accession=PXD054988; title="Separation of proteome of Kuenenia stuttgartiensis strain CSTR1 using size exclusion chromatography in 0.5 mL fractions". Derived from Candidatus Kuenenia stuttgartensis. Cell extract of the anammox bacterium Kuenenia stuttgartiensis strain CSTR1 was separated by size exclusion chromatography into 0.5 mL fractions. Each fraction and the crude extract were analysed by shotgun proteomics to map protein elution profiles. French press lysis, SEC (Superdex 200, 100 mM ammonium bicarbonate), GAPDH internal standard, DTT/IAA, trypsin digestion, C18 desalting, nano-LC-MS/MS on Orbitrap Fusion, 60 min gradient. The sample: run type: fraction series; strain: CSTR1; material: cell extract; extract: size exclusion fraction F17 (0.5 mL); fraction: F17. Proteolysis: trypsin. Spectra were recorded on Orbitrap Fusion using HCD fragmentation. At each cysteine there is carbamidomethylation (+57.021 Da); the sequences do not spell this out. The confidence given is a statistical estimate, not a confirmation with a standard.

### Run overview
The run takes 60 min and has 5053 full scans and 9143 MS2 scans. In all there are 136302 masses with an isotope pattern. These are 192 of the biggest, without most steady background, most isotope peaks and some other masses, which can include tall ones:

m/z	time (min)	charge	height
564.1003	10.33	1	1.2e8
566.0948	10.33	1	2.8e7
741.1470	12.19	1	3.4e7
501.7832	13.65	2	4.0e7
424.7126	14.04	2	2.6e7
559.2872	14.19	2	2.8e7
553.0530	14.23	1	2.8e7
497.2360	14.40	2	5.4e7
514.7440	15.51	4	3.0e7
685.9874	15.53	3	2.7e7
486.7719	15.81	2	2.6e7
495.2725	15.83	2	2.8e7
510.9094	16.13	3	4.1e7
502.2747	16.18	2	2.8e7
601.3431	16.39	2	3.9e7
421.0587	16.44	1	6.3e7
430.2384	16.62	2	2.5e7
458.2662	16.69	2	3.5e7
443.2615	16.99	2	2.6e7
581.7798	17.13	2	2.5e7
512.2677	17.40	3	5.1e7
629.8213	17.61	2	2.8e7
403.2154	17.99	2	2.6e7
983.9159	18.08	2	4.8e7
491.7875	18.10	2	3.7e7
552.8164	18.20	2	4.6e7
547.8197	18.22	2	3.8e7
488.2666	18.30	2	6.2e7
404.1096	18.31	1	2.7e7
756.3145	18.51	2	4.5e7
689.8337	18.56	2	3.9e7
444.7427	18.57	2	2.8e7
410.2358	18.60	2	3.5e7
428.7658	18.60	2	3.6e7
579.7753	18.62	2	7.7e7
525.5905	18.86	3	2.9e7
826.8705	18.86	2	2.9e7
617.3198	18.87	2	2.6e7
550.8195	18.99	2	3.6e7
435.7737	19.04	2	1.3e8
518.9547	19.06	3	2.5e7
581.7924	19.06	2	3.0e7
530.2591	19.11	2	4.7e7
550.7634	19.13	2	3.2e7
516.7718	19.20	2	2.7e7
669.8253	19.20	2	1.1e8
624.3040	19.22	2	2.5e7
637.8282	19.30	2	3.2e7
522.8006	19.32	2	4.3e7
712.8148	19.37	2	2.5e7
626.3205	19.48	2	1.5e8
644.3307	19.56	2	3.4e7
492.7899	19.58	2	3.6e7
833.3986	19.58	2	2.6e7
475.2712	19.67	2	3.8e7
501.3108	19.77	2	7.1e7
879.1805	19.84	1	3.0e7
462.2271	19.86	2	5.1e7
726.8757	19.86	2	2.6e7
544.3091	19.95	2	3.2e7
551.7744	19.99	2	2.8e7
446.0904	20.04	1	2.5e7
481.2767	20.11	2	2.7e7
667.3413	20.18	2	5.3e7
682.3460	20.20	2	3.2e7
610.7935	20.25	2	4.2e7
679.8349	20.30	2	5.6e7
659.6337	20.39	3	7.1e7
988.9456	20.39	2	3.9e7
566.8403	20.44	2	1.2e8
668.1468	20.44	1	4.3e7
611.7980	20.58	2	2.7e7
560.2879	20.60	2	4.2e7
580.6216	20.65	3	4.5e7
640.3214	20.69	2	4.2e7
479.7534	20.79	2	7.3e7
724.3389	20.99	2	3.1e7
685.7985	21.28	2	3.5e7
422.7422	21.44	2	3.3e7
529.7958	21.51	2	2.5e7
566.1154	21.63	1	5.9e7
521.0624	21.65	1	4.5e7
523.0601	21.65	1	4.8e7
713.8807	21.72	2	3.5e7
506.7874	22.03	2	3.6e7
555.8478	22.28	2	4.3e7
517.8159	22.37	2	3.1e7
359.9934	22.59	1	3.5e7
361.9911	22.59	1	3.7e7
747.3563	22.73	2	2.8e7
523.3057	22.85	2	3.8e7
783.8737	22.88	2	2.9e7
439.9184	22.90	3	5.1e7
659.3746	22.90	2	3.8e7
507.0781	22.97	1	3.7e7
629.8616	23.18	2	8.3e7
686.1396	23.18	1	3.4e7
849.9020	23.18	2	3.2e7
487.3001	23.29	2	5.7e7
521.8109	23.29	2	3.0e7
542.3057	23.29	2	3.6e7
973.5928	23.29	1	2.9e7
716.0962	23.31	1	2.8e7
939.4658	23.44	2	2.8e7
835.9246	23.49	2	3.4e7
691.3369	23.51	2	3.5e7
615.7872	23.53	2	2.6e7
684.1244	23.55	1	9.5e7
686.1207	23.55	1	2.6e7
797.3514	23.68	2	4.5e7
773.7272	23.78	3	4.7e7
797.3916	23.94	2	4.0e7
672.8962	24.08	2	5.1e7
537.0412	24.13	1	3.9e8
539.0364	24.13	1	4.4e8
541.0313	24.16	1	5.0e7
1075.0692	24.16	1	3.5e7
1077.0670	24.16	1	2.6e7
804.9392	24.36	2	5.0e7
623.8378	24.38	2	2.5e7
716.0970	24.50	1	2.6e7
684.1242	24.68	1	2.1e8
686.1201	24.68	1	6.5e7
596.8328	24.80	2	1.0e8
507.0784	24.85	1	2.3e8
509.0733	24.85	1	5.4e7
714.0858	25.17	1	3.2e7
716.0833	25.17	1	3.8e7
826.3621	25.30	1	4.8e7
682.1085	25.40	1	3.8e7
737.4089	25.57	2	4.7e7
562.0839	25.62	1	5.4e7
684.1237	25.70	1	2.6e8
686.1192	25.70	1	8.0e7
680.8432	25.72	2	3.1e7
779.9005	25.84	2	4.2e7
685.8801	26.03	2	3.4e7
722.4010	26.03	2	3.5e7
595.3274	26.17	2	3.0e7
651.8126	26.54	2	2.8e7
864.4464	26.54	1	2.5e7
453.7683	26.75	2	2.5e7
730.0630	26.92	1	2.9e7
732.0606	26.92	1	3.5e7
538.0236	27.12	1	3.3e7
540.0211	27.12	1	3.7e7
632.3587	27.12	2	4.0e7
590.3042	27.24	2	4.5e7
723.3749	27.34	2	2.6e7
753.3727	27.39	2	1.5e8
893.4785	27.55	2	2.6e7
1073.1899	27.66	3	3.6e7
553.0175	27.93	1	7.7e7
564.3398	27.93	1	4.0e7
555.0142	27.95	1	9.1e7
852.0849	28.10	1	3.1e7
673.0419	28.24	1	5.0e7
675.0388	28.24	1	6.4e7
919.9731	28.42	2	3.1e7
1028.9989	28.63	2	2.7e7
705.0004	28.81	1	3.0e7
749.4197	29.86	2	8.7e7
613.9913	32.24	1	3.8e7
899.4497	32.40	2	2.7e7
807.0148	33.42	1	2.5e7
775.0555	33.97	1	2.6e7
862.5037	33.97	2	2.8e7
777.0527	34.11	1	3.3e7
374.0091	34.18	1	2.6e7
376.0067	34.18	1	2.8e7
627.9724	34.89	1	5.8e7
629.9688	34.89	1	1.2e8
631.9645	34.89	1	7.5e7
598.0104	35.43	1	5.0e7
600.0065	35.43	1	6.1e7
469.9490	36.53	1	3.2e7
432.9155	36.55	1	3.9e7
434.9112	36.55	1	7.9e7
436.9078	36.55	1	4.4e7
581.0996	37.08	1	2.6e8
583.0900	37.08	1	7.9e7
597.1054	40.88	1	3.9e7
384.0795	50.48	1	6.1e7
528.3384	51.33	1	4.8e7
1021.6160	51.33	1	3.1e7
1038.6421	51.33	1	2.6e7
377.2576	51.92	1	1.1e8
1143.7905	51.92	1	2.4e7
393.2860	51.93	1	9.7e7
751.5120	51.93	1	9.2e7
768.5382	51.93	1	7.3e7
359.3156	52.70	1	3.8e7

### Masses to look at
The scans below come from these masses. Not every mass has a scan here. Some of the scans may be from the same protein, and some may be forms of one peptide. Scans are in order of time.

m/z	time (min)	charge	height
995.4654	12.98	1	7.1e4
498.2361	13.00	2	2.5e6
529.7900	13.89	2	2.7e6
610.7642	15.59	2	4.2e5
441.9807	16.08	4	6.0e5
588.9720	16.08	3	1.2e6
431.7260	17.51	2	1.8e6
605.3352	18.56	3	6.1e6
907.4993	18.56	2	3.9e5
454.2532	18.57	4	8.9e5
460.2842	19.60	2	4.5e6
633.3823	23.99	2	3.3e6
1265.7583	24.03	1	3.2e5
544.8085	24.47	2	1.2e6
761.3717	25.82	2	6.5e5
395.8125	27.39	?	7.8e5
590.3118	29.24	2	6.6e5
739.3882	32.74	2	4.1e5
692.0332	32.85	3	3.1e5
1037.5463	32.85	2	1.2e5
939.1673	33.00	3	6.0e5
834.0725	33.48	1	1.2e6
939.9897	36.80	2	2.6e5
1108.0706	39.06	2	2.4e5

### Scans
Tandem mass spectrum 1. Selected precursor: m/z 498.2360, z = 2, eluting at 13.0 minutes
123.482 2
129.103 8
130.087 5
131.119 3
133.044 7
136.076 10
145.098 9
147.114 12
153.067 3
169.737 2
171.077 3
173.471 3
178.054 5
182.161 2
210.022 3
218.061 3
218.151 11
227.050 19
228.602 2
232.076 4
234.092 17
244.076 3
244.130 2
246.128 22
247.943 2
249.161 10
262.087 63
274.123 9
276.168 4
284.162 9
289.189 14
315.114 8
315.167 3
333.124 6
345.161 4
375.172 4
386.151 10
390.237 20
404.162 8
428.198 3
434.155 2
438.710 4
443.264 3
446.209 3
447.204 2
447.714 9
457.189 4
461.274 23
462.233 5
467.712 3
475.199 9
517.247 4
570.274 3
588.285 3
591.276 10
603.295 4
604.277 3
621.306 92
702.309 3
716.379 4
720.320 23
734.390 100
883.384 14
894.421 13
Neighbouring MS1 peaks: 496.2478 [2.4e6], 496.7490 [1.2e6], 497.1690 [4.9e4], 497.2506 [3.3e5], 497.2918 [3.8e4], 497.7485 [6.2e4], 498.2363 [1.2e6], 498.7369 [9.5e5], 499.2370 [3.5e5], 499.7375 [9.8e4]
Proposed peptide: TCICATAAK (high, 99%)
Protein: Purine nucleoside phosphorylase (mtnP, A0A6G7GQF8, Kuenenia stuttgartiensis)
Fragment matches: y1-H2O (129.103); y1-NH3 (130.087); imm. C(cam) (133.044); y1 (147.114); y2 (218.151); int. CA (232.076); a2 (234.092); b2-H2O (244.076); int. ATA (244.130); int. CI-CO (246.128); b2 (262.087); int. CI (274.123); y3 (289.189); int. CAT-H2O (315.114); int. ATAA (315.167); int. CAT (333.124); int. ICA (345.161); b3 (375.172); y4 (390.237); int. CATA (404.162); int. CIC (434.155); y8-H2O++ (438.710); y5-H2O (443.264); int. ICAT (446.209); y8++ (447.714); y5 (461.274); y6-H2O (603.295); y6-NH3 (604.277); y6 (621.306); y7-H2O (716.379); y7 (734.390); y8 (894.421)

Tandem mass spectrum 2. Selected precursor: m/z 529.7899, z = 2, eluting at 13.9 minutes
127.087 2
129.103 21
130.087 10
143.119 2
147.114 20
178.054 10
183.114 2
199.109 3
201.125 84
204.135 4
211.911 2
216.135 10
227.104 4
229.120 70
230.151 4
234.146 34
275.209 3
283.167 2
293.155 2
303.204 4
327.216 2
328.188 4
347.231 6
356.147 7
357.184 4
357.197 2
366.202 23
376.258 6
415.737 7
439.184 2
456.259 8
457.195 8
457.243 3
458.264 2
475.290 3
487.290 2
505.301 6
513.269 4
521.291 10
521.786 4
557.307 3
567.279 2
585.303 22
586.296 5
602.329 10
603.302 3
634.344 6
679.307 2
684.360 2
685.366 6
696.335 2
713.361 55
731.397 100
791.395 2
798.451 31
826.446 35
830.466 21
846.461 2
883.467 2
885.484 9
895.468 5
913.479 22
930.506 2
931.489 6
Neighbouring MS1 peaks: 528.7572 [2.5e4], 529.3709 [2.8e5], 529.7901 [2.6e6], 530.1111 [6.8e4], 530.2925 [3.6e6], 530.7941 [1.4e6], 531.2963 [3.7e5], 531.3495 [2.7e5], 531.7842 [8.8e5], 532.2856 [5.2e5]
Proposed peptide: DIVPEETKK (high, 99%)
Protein: Purine nucleoside phosphorylase (mtnP, A0A6G7GQF8, Kuenenia stuttgartiensis)
Fragment matches: y1-H2O (129.103); y1-NH3 (130.087); y1 (147.114); int. PE-CO (199.109); a2 (201.125); int. PE (227.104); b2 (229.120); int. TK (230.151); y2 (275.209); b3 (328.188); int. PEE (356.147); y6-H2O++ (357.197); y6++ (366.202); y3 (376.258); y7++ (415.737); int. PEET (457.195); y4-H2O (487.290); y4 (505.301); y5 (634.344); y6 (731.397); y7 (830.466)

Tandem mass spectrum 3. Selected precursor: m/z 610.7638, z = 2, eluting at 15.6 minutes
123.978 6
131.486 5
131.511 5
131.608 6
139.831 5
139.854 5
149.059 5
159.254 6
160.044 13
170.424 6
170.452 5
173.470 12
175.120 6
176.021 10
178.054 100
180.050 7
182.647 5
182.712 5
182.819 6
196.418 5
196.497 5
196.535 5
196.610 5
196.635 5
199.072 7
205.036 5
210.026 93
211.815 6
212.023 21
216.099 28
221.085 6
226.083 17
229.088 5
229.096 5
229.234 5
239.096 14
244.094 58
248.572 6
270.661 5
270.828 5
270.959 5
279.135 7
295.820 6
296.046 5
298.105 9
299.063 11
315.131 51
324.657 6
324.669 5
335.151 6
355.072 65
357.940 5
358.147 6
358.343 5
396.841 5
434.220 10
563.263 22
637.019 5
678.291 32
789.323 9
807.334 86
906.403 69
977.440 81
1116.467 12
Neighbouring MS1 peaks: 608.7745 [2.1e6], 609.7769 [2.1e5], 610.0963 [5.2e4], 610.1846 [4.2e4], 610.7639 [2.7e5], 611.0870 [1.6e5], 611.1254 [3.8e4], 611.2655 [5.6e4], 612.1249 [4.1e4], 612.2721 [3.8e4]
Proposed peptide: NEAVEDEVCR (high, 99%)
Protein: Phosphoenolpyruvate-protein phosphotransferase (ptsI, Q1PXY6, Kuenenia stuttgartiensis)
Fragment matches: y1 (175.120); a2 (216.099); b2-H2O (226.083); b2 (244.094); b3-NH3 (298.105); b3 (315.131); y2 (335.151); y3 (434.220); y4 (563.263); y5 (678.291); y6-H2O (789.323); y6 (807.334); y7 (906.403); y8 (977.440)

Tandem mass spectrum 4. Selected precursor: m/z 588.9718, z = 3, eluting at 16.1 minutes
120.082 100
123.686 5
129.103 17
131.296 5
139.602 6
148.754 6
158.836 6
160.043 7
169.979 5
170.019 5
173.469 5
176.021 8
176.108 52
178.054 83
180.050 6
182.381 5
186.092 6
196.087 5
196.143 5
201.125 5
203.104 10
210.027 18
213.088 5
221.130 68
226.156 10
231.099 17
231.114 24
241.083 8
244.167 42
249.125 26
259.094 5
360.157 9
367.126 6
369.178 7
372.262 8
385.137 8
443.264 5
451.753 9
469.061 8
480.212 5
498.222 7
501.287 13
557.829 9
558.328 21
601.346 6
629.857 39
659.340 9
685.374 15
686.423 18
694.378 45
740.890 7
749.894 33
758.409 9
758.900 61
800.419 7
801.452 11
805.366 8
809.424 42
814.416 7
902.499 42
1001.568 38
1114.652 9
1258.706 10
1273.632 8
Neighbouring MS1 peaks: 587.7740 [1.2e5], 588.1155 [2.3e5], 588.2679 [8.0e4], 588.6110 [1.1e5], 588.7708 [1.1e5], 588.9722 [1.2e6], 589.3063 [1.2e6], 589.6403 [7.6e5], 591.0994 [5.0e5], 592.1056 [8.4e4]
Proposed peptide: FTEEGSIVTDKGEKPK (high, 99%)
Protein: PepSY domain-containing protein (KsCSTR_12210, Q1PY86, Kuenenia stuttgartiensis)
Fragment matches: imm. F (120.082); y1-H2O (129.103); int. SI (201.125); int. TE-CO (203.104); int. TE-H2O (213.088); a2 (221.130); y2-H2O (226.156); int. TE (231.099); b2-H2O (231.114); int. EE-H2O (241.083); y2 (244.167); b2 (249.125); int. EE (259.094); b3-H2O (360.157); y3 (372.262); int. KGEK (443.264); y8++ (451.753); y9++ (501.287); y10++ (557.829); y5 (558.328); y11++ (601.346); y12++ (629.857); y13-H2O++ (685.374); y6 (686.423); y13++ (694.378); y14-H2O++ (749.894); y14++ (758.900); y15-H2O++ (800.419); y7 (801.452); y15++ (809.424); y8 (902.499); y9 (1001.568); y10 (1114.652); y12 (1258.706)

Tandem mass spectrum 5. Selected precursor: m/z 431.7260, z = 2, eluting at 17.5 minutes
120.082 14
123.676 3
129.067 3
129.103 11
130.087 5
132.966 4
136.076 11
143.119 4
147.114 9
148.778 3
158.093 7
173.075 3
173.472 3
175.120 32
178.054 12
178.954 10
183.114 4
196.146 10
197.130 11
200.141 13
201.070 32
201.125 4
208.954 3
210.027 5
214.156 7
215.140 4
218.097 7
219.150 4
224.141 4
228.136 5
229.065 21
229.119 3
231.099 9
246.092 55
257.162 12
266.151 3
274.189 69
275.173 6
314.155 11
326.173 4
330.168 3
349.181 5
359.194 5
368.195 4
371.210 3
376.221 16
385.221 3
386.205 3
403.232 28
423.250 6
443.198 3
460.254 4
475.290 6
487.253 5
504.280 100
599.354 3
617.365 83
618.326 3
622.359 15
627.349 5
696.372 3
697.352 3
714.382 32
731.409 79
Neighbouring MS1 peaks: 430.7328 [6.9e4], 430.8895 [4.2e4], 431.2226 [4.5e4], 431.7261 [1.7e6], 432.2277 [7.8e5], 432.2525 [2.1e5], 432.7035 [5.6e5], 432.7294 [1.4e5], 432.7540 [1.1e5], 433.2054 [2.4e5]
Proposed peptide: MNTIDLR (very low, 35%) or MNITDLR (very low, 25%) or something else (low, 40%)
Two adjacent residues could be the other way round.
Protein: Uncharacterized protein (kuste4218, Q1Q4P5, Kuenenia stuttgartiensis), if the peptide is right
Fragment matches, taking the likeliest candidate: y1-NH3 (158.093); y1 (175.120); int. TI-H2O (197.130); int. ID-CO (201.125); int. TI (215.140); a2 (218.097); b2-NH3 (229.065); int. ID (229.119); b2 (246.092); int. TID (330.168); y3-H2O (385.221); y3-NH3 (386.205); y3 (403.232); b4-NH3 (443.198); y5-H2O (599.354); y5 (617.365); y6-NH3 (714.382); y6 (731.409)

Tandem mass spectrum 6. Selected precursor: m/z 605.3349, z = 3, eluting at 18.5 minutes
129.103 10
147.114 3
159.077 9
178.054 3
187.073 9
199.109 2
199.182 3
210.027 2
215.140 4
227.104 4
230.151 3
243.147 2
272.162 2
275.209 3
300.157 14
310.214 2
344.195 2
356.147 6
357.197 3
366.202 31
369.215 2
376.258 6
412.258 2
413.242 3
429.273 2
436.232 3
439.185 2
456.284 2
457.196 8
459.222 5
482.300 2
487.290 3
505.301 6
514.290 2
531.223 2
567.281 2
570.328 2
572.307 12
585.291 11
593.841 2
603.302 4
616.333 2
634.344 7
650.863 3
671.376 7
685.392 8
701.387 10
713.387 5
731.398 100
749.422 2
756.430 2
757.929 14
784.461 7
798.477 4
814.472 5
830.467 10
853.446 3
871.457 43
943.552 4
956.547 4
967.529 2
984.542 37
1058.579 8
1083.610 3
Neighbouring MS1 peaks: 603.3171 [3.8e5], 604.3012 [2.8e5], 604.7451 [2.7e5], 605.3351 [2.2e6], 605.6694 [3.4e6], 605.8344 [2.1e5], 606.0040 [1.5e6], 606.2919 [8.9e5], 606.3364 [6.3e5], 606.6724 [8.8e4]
Against scan 2, this peptide measures about 755.42 Da heavier. Shared peaks include that scan's y1, y2, y3, y4, y5, y6, y6++ and y7. Moved by the same mass: that scan's b2 to 984.542 (b9 here), b3 to 1083.610 (b10 here).
Proposed peptide: DAIITNKDIVPEETKK (high, 99%)
Protein: Purine nucleoside phosphorylase (mtnP, A0A6G7GQF8, Kuenenia stuttgartiensis)
Fragment matches: y1-H2O (129.103); y1 (147.114); a2 (159.077); b2 (187.073); int. PE-CO (199.109); int. IT (215.140); int. PE (227.104); int. TK (230.151); int. NK (243.147); a3 (272.162); y2 (275.209); b3 (300.157); int. IVP (310.214); int. TNK (344.195); int. PEE (356.147); y6-H2O++ (357.197); y6++ (366.202); y3 (376.258); b4 (413.242); b8++ (436.232); int. KDIV (456.284); int. PEET (457.196); int. TNKD (459.222); y4-H2O (487.290); y4 (505.301); b5 (514.290); int. PEETK (585.291); y10++ (593.841); y5-H2O (616.333); y5 (634.344); y11++ (650.863); y12++ (701.387); y6-H2O (713.387); y6 (731.398); y13-NH3++ (749.422); b7 (756.430); y13++ (757.929); y14++ (814.472); y7 (830.467); b8-H2O (853.446); b8 (871.457); y8 (943.552); a9 (956.547); b9 (984.542); y9 (1058.579); b10 (1083.610)

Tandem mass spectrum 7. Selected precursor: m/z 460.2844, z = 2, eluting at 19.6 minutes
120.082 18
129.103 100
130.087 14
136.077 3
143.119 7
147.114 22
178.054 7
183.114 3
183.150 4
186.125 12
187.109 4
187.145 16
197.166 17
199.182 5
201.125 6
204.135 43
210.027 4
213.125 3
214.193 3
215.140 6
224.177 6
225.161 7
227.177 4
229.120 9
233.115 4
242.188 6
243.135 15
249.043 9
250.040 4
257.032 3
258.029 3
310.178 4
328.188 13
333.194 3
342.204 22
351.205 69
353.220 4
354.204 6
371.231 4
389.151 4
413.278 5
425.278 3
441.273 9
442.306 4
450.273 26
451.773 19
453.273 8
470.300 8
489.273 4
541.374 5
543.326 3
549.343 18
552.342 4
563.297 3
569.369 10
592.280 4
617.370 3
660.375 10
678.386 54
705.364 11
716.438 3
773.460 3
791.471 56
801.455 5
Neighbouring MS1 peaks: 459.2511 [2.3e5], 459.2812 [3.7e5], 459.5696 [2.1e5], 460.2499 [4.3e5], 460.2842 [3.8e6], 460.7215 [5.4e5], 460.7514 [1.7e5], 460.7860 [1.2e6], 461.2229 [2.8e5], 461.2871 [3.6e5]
Proposed peptide: KLEVVFGK (high, 99%)
Protein: Purine nucleoside phosphorylase (mtnP, A0A6G7GQF8, Kuenenia stuttgartiensis)
Fragment matches: imm. F (120.082); y1-H2O (129.103); y1-NH3 (130.087); y1 (147.114); y2-H2O (186.125); y2-NH3 (187.109); int. EV-CO (201.125); y2 (204.135); a2 (214.193); int. LE-CO (215.140); b2-H2O (224.177); b2-NH3 (225.161); int. EV (229.120); b2 (242.188); int. LE (243.135); int. EVV-H2O (310.178); int. EVV (328.188); y3-H2O (333.194); int. LEV (342.204); y3 (351.205); b3-H2O (353.220); b3-NH3 (354.204); b3 (371.231); int. LEVV (441.273); a4 (442.306); y4 (450.273); p-NH3++ (451.773); b4-NH3 (453.273); b4 (470.300); a5 (541.374); y5 (549.343); b5-NH3 (552.342); b5 (569.369); y6-H2O (660.375); y6 (678.386); b6 (716.438); b7 (773.460); y7 (791.471)

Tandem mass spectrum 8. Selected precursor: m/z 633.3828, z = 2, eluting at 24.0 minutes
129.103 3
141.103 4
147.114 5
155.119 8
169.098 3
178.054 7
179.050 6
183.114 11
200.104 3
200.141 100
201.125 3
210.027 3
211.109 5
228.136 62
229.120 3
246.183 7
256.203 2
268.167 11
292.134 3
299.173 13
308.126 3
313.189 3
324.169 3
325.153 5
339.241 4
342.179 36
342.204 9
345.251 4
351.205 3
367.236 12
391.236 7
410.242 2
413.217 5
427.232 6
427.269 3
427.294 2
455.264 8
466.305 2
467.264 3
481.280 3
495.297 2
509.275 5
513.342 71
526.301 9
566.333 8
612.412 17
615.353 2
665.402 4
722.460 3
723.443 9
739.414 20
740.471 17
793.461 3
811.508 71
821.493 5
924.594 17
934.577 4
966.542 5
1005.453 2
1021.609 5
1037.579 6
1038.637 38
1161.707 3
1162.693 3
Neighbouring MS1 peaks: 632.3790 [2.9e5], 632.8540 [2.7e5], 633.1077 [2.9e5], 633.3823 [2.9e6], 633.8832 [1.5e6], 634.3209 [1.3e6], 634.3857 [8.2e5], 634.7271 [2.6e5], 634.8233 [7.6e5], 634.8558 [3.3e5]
Proposed peptide: NINIAQVPAVVK (high, 99%)
Protein: PepSY domain-containing protein (KsCSTR_12210, Q1PY86, Kuenenia stuttgartiensis)
Fragment matches: y1-H2O (129.103); int. PA-CO (141.103); y1 (147.114); int. PA (169.098); int. AQ (200.104); a2 (200.141); b2-NH3 (211.109); b2 (228.136); y2 (246.183); int. VPA (268.167); int. NIA (299.173); int. IAQ (313.189); b3-H2O (324.169); b3-NH3 (325.153); b3 (342.179); y3 (345.251); int. VPAV (367.236); int. NIAQ (427.232); a4 (427.269); b4 (455.264); b5-NH3 (509.275); y5 (513.342); b5 (526.301); y6 (612.412); y7-NH3 (723.443); y7 (740.471); y8 (811.508); y9 (924.594); y10-NH3 (1021.609); y10 (1038.637)

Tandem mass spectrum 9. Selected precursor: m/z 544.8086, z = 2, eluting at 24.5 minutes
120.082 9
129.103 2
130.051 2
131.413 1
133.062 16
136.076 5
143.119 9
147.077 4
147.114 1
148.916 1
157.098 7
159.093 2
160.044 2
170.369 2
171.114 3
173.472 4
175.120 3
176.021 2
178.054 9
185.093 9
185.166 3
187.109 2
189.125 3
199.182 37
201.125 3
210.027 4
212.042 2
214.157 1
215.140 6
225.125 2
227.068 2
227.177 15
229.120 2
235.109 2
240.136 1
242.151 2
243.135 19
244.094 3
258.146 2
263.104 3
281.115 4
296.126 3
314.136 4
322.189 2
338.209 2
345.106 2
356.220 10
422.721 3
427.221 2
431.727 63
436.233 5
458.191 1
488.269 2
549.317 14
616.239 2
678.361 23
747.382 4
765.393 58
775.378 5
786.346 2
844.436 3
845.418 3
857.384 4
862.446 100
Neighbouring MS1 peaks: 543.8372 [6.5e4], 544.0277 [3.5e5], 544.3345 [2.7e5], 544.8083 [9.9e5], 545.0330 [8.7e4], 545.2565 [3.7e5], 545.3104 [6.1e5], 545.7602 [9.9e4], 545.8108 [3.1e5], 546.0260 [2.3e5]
Proposed peptide: ILPSELNFR (high, 99%)
Protein: Purine nucleoside phosphorylase (mtnP, A0A6G7GQF8, Kuenenia stuttgartiensis)
Fragment matches: imm. F (120.082); int. PS-CO (157.098); y1 (175.120); int. PS (185.093); a2 (199.182); int. EL-CO (215.140); int. EL-H2O (225.125); b2 (227.177); int. EL (243.135); int. PSE-H2O (296.126); int. PSE (314.136); y2 (322.189); y7-H2O++ (422.721); int. LPSE (427.221); y7++ (431.727); y3 (436.233); y8++ (488.269); y4 (549.317); y5 (678.361); y6-H2O (747.382); y6 (765.393); y7-H2O (844.436); y7-NH3 (845.418); y7 (862.446)

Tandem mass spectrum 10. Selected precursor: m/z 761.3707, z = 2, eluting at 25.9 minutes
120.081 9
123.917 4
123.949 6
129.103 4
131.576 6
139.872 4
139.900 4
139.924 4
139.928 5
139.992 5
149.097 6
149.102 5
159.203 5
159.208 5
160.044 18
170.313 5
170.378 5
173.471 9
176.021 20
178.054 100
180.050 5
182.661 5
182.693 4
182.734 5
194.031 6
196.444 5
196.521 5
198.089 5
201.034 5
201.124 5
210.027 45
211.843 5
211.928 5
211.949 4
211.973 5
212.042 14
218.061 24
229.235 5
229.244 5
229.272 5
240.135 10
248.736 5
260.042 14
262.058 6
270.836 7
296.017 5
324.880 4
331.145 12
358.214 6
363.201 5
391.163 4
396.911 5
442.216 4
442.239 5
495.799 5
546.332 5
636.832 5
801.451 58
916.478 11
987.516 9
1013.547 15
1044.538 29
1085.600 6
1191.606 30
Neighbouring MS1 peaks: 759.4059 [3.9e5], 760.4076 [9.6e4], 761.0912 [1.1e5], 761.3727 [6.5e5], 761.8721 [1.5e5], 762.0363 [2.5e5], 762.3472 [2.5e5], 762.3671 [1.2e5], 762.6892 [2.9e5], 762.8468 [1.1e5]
Proposed peptide: GCIFGADPELVSTR (high, 99%)
Protein: tRNA-splicing ligase RtcB (rtcB, Q1PY19, Kuenenia stuttgartiensis)
Fragment matches: imm. F (120.081); b2 (218.061); b3 (331.145); y3 (363.201); int. FGAD (391.163); y7 (801.451); y8 (916.478); y9 (987.516); y10 (1044.538); y11 (1191.606)

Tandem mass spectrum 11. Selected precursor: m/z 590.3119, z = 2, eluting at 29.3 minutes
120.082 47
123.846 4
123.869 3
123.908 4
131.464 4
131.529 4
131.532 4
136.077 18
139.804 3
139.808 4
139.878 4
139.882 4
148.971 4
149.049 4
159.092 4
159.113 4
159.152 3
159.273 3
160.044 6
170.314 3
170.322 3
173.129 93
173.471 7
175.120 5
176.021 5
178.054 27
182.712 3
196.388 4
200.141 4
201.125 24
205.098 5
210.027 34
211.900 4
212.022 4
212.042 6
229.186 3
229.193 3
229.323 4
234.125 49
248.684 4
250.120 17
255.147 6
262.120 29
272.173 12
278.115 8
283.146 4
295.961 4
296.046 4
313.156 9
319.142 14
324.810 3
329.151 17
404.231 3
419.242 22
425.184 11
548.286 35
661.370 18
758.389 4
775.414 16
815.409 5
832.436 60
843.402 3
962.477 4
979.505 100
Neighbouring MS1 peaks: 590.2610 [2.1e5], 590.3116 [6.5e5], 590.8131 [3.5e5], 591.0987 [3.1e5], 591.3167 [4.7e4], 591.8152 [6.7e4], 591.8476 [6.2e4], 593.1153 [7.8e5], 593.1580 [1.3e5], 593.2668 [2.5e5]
Proposed peptide: SIFGNIEFPR (high, 99%)
Protein: Phosphoenolpyruvate-protein phosphotransferase (ptsI, Q1PXY6, Kuenenia stuttgartiensis)
Fragment matches: imm. F (120.082); a2 (173.129); y1 (175.120); b2 (201.125); int. FG (205.098); y2-NH3 (255.147); y2 (272.173); int. FGN (319.142); y3 (419.242); y4 (548.286); y5 (661.370); y6-NH3 (758.389); y6 (775.414); y7-NH3 (815.409); y7 (832.436); y8-NH3 (962.477); y8 (979.505)

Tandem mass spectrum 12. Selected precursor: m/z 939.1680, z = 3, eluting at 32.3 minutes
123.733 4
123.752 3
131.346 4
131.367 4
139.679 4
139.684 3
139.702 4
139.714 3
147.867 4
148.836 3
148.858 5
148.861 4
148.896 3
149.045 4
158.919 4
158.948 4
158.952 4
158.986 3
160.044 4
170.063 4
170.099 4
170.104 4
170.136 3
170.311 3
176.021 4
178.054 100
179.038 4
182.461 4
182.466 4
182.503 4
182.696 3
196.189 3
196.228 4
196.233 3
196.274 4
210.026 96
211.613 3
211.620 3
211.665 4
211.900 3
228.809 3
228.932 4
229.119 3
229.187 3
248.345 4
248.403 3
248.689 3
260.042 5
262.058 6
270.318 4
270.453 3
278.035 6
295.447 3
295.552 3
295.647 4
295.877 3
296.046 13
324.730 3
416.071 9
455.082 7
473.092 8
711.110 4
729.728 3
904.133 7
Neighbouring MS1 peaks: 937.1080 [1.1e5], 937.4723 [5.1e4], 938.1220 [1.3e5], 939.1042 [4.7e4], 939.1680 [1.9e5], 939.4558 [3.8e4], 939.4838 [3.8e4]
Proposed peptide: no confident match

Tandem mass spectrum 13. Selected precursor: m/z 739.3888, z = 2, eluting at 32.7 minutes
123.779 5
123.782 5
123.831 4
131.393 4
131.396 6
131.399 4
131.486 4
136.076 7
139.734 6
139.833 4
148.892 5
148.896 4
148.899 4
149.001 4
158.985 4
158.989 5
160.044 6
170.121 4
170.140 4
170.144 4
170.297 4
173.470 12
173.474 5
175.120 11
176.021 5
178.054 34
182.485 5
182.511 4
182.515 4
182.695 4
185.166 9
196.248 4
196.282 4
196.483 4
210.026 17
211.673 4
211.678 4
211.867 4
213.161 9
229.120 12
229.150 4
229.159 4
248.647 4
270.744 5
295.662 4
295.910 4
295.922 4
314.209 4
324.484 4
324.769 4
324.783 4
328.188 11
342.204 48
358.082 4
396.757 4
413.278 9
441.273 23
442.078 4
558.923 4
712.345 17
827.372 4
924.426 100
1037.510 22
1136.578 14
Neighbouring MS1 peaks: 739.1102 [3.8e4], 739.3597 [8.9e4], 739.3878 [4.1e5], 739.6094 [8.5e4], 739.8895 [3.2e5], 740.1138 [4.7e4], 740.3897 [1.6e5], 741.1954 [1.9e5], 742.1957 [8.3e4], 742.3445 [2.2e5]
Proposed peptide: LDIVIPDQFFDR (high, 99%)
Protein: Purine nucleoside phosphorylase (mtnP, A0A6G7GQF8, Kuenenia stuttgartiensis)
Fragment matches: y1 (175.120); int. IV-CO (185.166); int. IV (213.161); b2 (229.120); a3 (314.209); int. DIV (328.188); b3 (342.204); a4 (413.278); b4 (441.273); y5 (712.345); y6 (827.372); y7 (924.426); y8 (1037.510); y9 (1136.578)

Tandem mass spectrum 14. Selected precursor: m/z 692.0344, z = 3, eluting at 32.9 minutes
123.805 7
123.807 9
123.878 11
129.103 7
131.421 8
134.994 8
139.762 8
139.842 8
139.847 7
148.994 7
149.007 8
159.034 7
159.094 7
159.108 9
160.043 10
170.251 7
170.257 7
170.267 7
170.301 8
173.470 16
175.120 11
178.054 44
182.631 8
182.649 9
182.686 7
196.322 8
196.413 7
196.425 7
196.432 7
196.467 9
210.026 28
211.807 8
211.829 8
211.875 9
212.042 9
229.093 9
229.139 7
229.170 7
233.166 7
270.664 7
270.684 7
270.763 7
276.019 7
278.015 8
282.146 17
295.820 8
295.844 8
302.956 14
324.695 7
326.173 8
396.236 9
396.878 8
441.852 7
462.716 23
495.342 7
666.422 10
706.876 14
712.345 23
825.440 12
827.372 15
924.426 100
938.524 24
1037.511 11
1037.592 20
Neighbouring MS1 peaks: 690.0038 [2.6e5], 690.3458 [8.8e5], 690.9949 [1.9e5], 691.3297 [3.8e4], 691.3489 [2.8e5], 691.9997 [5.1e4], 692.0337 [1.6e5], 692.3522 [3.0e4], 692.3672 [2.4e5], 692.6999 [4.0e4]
Compared with scan 13, the neutral mass is about 596.32 Da heavier. Shared peaks include scan 13's y1, y5, y6, y7 and y8. Moved by the same mass: that scan's b2 to 825.440 (b7 here), b3 to 938.524 (b8 here), b4 to 1037.592 (b9 here).
Proposed peptide: EEIKPLDIVIPDQFFDR (fairly high, 90%)
Protein: Purine nucleoside phosphorylase (mtnP, A0A6G7GQF8, Kuenenia stuttgartiensis)
Fragment matches: y1 (175.120); int. PLD (326.173); y7++ (462.716); y5 (712.345); b7 (825.440); y6 (827.372); y7 (924.426); b8 (938.524); y8 (1037.511); b9 (1037.592)

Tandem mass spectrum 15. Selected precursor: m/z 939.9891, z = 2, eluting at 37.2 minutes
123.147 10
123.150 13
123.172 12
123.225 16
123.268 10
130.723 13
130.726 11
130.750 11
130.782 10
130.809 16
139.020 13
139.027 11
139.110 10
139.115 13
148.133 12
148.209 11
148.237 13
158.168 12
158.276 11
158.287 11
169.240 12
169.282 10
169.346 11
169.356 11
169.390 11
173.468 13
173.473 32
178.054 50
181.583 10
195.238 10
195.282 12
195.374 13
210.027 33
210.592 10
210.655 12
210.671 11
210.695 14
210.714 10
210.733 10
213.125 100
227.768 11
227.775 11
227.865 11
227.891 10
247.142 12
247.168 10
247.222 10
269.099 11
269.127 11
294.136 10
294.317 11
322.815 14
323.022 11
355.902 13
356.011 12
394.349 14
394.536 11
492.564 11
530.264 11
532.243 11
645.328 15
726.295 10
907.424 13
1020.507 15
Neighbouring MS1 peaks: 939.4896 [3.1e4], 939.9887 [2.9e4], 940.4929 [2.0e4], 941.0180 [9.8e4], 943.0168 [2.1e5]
Proposed peptide: no reliable match

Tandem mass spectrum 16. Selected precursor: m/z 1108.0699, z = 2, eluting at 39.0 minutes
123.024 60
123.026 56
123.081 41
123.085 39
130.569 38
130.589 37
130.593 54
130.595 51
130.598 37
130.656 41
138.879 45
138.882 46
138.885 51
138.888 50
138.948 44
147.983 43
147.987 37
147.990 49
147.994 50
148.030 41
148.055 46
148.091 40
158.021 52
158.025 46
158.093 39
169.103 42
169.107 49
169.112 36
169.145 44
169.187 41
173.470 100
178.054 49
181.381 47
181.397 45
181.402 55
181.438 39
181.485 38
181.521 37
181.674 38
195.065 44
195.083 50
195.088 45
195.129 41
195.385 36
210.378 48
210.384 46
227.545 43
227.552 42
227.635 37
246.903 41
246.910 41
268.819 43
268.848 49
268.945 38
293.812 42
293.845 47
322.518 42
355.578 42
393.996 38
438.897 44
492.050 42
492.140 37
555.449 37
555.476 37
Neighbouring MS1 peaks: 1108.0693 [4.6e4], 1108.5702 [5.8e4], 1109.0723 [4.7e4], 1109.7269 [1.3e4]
Proposed peptide: unassigned

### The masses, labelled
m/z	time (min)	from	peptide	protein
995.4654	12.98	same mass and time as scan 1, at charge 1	TCICATAAK	mtnP
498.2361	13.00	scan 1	TCICATAAK	mtnP
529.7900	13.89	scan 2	DIVPEETKK	mtnP
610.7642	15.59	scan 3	NEAVEDEVCR	ptsI
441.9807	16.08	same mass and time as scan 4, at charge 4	FTEEGSIVTDKGEKPK	PepSY domain-containing protein (Q1PY86)
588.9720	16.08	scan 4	FTEEGSIVTDKGEKPK	PepSY domain-containing protein (Q1PY86)
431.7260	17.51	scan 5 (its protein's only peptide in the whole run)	MNTIDLR (only a guess)	Uncharacterized protein (Q1Q4P5), if the peptide is right (rests on one peptide)
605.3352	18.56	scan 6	DAIITNKDIVPEETKK	mtnP
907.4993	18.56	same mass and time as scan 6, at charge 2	DAIITNKDIVPEETKK	mtnP
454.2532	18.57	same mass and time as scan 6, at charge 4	DAIITNKDIVPEETKK	mtnP
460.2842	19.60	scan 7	KLEVVFGK	mtnP
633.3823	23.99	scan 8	NINIAQVPAVVK	PepSY domain-containing protein (Q1PY86)
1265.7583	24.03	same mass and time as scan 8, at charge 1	NINIAQVPAVVK	PepSY domain-containing protein (Q1PY86)
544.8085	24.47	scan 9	ILPSELNFR	mtnP
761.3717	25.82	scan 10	GCIFGADPELVSTR	rtcB
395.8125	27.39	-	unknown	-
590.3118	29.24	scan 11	SIFGNIEFPR	ptsI
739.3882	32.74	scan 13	LDIVIPDQFFDR	mtnP
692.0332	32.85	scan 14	EEIKPLDIVIPDQFFDR	mtnP
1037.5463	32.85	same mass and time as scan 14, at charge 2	EEIKPLDIVIPDQFFDR	mtnP
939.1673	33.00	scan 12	unknown	-
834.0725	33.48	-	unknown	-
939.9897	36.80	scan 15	unknown	-
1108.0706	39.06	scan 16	unknown	-

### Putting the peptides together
- Scans 1, 2, 6, 7, 9, 13 and 14: 7 peptides of Purine nucleoside phosphorylase (mtnP, A0A6G7GQF8, Kuenenia stuttgartiensis). These scans cover residues 61-69, 94-110 and 252-284 of its 287 residues.
- Scans 3 and 11: 2 peptides of Phosphoenolpyruvate-protein phosphotransferase (ptsI, Q1PXY6, Kuenenia stuttgartiensis). These scans cover residues 133-142 and 371-380 of its 678 residues.
- Scans 4 and 8: 2 peptides of PepSY domain-containing protein (KsCSTR_12210, Q1PY86, Kuenenia stuttgartiensis). These scans cover residues 11-22 and 63-78 of its 86 residues.